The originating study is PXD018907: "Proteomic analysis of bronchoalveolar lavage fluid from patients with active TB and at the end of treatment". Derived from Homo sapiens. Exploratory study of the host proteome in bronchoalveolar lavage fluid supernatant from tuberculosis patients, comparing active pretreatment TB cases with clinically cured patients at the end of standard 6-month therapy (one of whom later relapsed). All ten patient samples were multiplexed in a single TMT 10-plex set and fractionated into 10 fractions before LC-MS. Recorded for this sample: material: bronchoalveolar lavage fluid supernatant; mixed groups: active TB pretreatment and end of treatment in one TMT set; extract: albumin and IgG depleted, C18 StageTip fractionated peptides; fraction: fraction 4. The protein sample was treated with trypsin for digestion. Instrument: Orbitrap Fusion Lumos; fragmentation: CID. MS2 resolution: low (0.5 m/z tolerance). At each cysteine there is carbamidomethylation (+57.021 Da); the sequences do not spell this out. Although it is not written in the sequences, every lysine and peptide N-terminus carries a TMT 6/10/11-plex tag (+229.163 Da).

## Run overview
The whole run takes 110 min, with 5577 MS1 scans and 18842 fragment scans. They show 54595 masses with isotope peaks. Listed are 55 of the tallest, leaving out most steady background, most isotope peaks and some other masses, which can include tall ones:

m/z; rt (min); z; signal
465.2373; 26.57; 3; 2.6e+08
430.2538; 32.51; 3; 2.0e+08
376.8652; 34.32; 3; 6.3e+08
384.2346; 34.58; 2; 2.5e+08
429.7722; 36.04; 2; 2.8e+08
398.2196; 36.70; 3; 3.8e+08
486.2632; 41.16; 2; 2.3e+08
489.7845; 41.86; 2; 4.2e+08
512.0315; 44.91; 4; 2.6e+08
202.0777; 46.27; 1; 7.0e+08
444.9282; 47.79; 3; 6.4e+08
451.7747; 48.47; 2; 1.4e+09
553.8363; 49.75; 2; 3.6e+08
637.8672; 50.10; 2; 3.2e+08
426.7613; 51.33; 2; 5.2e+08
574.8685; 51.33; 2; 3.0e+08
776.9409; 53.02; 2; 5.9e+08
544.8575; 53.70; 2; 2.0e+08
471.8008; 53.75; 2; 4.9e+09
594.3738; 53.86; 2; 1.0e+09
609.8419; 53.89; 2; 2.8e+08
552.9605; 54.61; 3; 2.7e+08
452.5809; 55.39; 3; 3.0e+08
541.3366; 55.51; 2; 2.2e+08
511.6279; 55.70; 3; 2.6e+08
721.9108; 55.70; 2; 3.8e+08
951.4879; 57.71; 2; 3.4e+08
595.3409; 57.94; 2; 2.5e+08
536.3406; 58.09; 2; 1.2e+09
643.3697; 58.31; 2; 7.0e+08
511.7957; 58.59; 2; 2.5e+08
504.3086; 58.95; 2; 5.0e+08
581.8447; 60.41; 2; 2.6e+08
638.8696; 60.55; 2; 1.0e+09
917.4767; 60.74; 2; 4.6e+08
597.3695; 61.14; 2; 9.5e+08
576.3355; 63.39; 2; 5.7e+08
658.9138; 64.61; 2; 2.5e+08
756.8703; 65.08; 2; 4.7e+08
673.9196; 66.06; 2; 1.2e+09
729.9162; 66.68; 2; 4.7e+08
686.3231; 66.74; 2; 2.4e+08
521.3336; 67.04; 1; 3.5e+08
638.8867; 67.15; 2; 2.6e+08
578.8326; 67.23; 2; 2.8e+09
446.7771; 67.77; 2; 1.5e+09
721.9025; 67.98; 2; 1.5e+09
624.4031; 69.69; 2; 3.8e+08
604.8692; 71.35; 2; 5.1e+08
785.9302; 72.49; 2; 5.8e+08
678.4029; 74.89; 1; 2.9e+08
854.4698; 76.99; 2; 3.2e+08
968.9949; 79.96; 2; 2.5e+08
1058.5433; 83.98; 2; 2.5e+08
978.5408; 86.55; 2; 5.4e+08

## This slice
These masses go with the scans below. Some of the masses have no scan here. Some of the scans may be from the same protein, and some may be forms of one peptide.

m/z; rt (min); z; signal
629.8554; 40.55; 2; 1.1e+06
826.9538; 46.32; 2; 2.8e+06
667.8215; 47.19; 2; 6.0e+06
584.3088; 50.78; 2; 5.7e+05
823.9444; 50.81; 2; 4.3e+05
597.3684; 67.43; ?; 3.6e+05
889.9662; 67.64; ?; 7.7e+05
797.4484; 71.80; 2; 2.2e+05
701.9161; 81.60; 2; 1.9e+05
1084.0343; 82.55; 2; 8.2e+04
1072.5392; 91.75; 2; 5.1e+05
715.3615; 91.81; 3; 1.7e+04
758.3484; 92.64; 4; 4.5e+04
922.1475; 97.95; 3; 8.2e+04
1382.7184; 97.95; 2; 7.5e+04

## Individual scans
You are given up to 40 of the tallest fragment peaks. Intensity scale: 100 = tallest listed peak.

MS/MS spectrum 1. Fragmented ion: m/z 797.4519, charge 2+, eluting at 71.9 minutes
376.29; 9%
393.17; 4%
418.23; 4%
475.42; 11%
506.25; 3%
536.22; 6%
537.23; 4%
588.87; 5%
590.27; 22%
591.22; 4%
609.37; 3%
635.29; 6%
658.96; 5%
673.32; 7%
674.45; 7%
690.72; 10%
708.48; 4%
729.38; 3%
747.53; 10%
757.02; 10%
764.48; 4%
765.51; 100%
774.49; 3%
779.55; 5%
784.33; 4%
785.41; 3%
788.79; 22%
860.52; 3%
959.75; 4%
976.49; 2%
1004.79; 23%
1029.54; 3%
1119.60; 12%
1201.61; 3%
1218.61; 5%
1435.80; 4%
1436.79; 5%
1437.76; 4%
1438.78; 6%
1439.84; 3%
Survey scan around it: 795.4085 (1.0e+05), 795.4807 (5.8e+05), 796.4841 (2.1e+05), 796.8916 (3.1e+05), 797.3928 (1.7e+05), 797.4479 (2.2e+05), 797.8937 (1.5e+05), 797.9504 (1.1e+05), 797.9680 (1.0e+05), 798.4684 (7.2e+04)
Annotated peaks: 376.29 [y1 +K], 1218.61 [b10], 774.49 [b6-H2O], 1201.61 [b10-NH3], 764.48 [a6], 976.49 [a8], 475.42 [y2 or b3], 590.27 [b4 or y3], 1004.79 [y7 or b8], 1119.60 [b9 or y8], 788.79 [precursor-H2O++]
Best hit: SASN(deam)MAIVDVK
Est. probability: 35%
Alternatives: nothing close

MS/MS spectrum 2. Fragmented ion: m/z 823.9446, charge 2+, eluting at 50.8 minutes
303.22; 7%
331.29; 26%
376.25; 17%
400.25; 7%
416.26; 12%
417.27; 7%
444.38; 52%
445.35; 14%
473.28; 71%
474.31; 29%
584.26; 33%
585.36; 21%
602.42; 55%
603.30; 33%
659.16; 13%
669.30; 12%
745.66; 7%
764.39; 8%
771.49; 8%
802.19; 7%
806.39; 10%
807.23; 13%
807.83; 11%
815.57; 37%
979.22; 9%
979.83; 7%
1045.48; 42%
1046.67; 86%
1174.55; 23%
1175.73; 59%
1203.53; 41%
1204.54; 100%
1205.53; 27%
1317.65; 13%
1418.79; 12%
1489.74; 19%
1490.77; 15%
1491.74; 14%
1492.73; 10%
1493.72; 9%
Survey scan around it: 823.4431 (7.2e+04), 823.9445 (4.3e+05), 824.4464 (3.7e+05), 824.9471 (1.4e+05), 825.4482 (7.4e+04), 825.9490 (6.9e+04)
Annotated peaks: 376.25 [y1 +K], 473.28 [y2 +P], 1203.53 [y8], 659.16 [y9++ +L], 331.29 [b1 +T], 444.38 [b2 +L], 669.30 [b4 +PQ], 1045.48 [b7 +TCD], 1174.55 [b8 +E], 303.22 [a1], 416.26 [a2], 602.42 [y3 or y8++], 445.35 [b2 M+1], 474.31 [y2 M+1]
Best hit: TLPQTCDEPK
Est. probability: 99%
Alternatives: nothing close

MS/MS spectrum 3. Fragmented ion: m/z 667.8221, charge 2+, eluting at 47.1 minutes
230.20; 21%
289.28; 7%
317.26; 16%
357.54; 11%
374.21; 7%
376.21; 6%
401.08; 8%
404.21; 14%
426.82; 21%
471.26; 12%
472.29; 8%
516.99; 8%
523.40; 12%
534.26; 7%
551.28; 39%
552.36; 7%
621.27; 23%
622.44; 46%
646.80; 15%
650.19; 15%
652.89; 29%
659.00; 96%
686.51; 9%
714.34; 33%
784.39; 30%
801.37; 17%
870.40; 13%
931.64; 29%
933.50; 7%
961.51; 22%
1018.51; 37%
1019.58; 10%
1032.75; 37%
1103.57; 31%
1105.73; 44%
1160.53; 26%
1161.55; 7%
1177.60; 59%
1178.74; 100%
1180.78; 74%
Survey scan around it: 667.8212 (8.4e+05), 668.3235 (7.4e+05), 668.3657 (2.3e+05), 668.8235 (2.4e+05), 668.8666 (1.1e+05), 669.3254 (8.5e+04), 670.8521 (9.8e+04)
Annotated peaks: 374.21 [y4], 534.26 [y5 +C], 621.27 [y6 +S], 784.39 [y7 +Y], 931.64 [y8 +F], 1018.51 [y9 +S], 317.26 [b1 +S], 404.21 [b2 +S], 551.28 [b3 +F], 714.34 [b4 +Y], 801.37 [b5 +S], 961.51 [b6 +C], 1032.75 [b7 +A], 1103.57 [b8 +A], 1160.53 [b9 +G], 289.28 [a1], 376.21 [a2], 523.40 [a3], 686.51 [a4], 933.50 [a6], 659.00 [precursor-H2O++], 552.36 [b3 M+1], 1019.58 [y9 M+1], 1161.55 [b9 M+1]
Best hit: SSFYSCAAGR
Est. probability: 99%
Alternatives: nothing close

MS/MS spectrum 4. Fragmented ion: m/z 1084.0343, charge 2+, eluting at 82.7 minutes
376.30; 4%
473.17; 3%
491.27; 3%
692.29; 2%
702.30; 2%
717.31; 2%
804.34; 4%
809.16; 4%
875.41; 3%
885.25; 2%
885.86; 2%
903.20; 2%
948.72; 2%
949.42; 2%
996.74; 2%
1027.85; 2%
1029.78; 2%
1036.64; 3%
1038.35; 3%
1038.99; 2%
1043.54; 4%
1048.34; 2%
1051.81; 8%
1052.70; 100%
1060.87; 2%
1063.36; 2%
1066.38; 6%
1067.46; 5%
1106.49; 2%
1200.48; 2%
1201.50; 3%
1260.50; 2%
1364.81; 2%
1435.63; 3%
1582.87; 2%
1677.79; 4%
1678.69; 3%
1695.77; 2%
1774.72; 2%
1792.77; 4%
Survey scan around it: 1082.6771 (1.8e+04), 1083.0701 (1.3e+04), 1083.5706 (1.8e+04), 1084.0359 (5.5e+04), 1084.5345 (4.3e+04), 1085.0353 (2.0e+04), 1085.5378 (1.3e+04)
Annotated peaks: 376.30 [y1 +K], 1200.48 [y7], 473.17 [b3 +EGG], 804.34 [b6 +M(ox)LA], 1677.79 [y11-NH3], 949.42 [b7-H2O], 1678.69 [y11-NH3 M+1]
Best hit: EGGM(ox)LAYYEVCSWK
Est. probability: 90%
Alternatives: nothing close

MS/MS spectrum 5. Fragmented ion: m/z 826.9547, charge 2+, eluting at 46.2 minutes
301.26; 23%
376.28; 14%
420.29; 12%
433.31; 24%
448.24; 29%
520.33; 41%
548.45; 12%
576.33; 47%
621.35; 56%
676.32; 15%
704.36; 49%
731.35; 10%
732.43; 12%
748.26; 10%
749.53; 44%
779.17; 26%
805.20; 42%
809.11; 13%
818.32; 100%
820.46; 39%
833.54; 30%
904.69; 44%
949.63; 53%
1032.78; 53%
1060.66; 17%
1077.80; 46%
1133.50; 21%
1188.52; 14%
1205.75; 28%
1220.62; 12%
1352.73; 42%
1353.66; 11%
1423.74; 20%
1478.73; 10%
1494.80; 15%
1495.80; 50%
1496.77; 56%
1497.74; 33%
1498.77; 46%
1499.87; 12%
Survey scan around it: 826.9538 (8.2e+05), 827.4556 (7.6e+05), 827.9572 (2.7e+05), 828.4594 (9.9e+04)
Annotated peaks: 376.28 [y1 +K], 433.31 [y2 +G], 520.33 [y3 +S], 621.35 [y4 +T], 749.53 [y5 +Q], 820.46 [y6 +A], 949.63 [y7 +E], 1077.80 [y8 +Q], 1205.75 [y9 +Q], 1352.73 [y10 +F], 301.26 [b1 +A], 448.24 [b2 +F], 576.33 [b3 +Q], 704.36 [b4 +Q], 833.54 [b5 +E], 904.69 [b6 +A], 1032.78 [b7 +Q], 1133.50 [b8 +T], 1220.62 [b9 +S], 731.35 [y5-H2O], 732.43 [y5-NH3], 1060.66 [y8-NH3], 1188.52 [y9-NH3], 420.29 [a2], 548.45 [a3], 676.32 [a4], 818.32 [precursor-H2O++], 1353.66 [y10 M+1]
Best hit: AFQQEAQTSGK
Est. probability: 99%
Alternatives: nothing close

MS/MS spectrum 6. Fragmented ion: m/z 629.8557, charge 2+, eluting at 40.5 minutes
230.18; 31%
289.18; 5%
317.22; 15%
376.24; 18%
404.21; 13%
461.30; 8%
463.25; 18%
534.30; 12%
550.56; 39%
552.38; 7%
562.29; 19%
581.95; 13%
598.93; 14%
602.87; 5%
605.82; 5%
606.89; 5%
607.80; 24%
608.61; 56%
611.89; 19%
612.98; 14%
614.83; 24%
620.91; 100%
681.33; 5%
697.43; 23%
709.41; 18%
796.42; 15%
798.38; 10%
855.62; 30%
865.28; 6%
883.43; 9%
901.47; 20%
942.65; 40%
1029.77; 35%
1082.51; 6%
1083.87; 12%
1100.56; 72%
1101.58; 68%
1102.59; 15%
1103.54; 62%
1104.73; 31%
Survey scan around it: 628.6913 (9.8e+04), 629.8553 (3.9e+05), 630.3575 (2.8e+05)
Annotated peaks: 463.25 [y2 +SK], 697.43 [y4 +FS], 798.38 [y5 +T], 855.62 [y6 +G], 942.65 [y7 +S], 317.22 [b1 +S], 404.21 [b2 +S], 461.30 [b3 +G], 562.29 [b4 +T], 709.41 [b5 +F], 796.42 [b6 +S], 883.43 [b7 +S], 289.18 [a1], 534.30 [a4], 681.33 [a5], 376.24 [a2 or y1], 620.91 [precursor-H2O++]
Best hit: SSGTFSSK
Est. probability: 99%
Alternatives: nothing close

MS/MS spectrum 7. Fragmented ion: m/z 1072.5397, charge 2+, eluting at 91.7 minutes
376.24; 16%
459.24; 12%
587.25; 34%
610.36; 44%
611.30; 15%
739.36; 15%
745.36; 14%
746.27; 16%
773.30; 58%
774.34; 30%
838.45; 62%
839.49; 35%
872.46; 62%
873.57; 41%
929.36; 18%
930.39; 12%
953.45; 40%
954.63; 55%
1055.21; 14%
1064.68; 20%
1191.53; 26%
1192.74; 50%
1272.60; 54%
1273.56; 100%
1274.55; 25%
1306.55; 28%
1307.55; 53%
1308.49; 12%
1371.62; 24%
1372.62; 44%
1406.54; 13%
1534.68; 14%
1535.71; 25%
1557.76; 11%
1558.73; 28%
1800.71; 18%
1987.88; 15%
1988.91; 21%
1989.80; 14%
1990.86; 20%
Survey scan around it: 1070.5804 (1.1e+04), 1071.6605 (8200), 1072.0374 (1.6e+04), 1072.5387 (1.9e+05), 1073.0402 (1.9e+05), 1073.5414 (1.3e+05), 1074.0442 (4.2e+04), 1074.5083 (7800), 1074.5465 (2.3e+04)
Annotated peaks: 376.24 [y1 +K], 610.36 [y3 +SF], 739.36 [y4 +E], 838.45 [y5 +V], 953.45 [y6 +D], 1272.60 [y9 +GFD], 1371.62 [y10 +V], 1557.76 [y11 +W], 459.24 [b2 +DN], 587.25 [b3 +Q], 773.30 [b4 +W], 872.46 [b5 +V], 929.36 [b6 +G], 1191.53 [b8 +FD], 1306.55 [b9 +D], 1534.68 [b11 +VE], 745.36 [a4], 611.30 [y3 M+1], 774.34 [b4 M+1], 839.49 [y5 M+1], 873.57 [b5 M+1], 930.39 [b6 M+1]
Best hit: DNQWVGFDDVESFK
Est. probability: 99%
Alternatives: nothing close

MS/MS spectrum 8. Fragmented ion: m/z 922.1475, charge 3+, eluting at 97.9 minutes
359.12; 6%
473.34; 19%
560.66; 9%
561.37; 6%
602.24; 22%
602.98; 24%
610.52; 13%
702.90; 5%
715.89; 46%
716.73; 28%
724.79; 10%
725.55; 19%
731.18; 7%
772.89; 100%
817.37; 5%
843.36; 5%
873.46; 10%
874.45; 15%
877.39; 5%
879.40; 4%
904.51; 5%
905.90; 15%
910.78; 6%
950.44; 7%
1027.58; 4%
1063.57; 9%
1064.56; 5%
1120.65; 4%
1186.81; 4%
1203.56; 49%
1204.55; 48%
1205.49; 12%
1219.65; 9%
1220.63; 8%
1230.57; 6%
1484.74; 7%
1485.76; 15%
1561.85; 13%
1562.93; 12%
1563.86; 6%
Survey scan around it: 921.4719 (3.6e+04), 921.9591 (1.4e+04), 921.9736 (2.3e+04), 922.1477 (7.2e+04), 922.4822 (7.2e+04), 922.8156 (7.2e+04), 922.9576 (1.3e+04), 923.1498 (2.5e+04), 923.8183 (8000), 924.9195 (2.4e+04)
Relative to scan 2, the neutral mass is about 1117.55 Da heavier. Shared peaks include that scan's y2 and y8. Moved by the same mass: scan 2's b2 to 1561.85 (b12 here).
Annotated peaks: 473.34 [y2 +PK], 877.39 [y5 +CDE], 1203.56 [y8 +PQT], 879.40 [b5], 950.44 [b6 +A], 1063.57 [b7 +L], 1120.65 [b8 +G], 1219.65 [b9 +V], 610.52 [b9++], 724.79 [b11++ +QT], 1561.85 [b12 +L], 715.89 [b11-H2O++], 602.24 [y3 or y8++], 1064.56 [b7 M+1], 1220.63 [b9 M+1], 1562.93 [b12 M+1]
Best hit: EEFPFALGVQTLPQTCDEPK
Est. probability: 99%
Alternatives: nothing close

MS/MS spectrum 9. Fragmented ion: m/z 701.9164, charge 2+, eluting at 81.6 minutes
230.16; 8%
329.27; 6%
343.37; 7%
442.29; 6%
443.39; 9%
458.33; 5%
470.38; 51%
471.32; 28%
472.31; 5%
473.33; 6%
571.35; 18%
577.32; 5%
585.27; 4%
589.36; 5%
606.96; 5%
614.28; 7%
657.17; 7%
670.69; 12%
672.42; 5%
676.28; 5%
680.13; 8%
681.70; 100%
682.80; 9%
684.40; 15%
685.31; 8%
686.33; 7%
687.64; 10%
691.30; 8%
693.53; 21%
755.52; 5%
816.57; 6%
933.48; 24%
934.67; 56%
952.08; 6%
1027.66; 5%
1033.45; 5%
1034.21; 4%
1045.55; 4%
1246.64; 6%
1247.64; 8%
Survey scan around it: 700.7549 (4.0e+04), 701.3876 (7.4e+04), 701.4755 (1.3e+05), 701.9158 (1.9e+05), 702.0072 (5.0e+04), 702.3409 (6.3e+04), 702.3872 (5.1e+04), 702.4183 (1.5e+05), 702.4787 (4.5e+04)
Annotated peaks: 470.38 [y4], 585.27 [y5 +D], 577.32 [b3 +FTV], 933.48 [b6 +LQD], 672.42 [b4-H2O]
Best hit: FTVLQDVPVR
Est. probability: 35%
Alternatives: nothing close

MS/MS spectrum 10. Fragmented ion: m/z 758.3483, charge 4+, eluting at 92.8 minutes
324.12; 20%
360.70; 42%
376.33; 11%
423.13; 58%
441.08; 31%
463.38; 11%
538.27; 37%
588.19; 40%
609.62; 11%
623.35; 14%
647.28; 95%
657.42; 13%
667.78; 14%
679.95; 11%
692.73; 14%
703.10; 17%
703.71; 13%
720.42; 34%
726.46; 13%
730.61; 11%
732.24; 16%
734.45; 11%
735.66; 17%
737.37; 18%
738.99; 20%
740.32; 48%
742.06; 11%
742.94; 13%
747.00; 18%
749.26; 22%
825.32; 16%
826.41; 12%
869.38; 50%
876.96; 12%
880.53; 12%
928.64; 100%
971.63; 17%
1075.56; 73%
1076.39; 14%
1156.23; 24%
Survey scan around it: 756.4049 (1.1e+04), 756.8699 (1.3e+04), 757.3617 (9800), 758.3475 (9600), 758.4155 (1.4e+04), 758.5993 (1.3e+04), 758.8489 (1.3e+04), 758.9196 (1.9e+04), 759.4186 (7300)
Annotated peaks: 376.33 [y1 +K], 463.38 [y2 +S], 623.35 [y3 +C], 720.42 [y4 +P], 360.70 [y4++], 703.71 [y10++], 738.99 [y11++ +A], 876.96 [y13++ +EF], 1156.23 [b17++]
Best hit: VYDYYETDEFAIAEYNAPCSK with an aluminium ion in place of three protons (+23.958 Da) (unlocalised)
Est. probability: 40%
Alternatives: nothing close

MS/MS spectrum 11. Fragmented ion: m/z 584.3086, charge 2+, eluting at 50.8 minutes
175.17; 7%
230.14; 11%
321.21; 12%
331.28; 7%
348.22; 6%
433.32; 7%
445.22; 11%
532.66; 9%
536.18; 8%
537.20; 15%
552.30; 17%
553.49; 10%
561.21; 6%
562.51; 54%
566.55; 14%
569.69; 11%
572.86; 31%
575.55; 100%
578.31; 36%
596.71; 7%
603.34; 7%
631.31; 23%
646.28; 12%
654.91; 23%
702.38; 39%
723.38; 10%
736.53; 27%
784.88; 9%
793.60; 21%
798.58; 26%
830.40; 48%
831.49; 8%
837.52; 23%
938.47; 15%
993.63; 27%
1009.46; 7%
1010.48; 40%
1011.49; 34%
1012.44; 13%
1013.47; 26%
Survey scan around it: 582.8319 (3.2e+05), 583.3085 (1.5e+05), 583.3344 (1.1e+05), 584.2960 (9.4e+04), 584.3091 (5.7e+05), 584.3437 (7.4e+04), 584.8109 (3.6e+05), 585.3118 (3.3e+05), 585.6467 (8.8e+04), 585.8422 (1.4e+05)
Annotated peaks: 175.17 [y1 +R], 537.20 [y4 +AQY], 723.38 [y5 +W], 837.52 [y6 +N], 331.28 [b1 +T], 445.22 [b2 +N], 631.31 [b3 +W], 702.38 [b4 +A], 830.40 [b5 +Q], 321.21 [y2-NH3], 603.34 [a3], 575.55 [precursor-H2O++], 831.49 [b5 M+1]
Best hit: TNWAQYR
Est. probability: 99%
Alternatives: nothing close

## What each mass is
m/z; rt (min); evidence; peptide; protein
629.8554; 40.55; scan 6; SSGTFSSK; A2M
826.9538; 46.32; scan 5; AFQQEAQTSGK; CHIT1
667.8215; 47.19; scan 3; SSFYSCAAGR; CHIT1
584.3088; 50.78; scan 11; TNWAQYR; CHIT1 (or a close relative)
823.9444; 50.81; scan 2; TLPQTCDEPK; A2M
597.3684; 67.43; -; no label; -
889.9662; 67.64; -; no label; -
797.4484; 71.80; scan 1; SASN(deam)MAIVDVK (only a guess); A2M, if the peptide is right
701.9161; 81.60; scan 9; FTVLQDVPVR (only a guess); A2M, if the peptide is right
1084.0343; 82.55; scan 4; EGGM(ox)LAYYEVCSWK; CHIT1
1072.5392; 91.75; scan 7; DNQWVGFDDVESFK; CHIT1
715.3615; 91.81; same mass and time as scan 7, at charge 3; DNQWVGFDDVESFK; CHIT1
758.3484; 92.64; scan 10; VYDYYETDEFAIAEYNAPCSK + an aluminium ion in place of three protons (+23.958 Da) (site open) (only a guess); A2M, if the peptide is right
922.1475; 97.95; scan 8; EEFPFALGVQTLPQTCDEPK; A2M
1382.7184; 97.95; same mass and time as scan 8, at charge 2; EEFPFALGVQTLPQTCDEPK; A2M

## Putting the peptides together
- Scans 2, 6 and 8: 3 peptides of Alpha-2-macroglobulin (A2M, P01023). These scans cover residues 1282-1289 and 1337-1356 of its 1474 residues. Scans 1, 9 and 10 may belong here too.
- Scans 3, 4, 5, 7 and 11: 5 peptides of Chitotriosidase-1 (CHIT1, Q13231). These scans cover residues 29-35, 165-175, 297-310, 328-341 and 435-444 of its 466 residues. 1 of the peptides could also come from a close relative.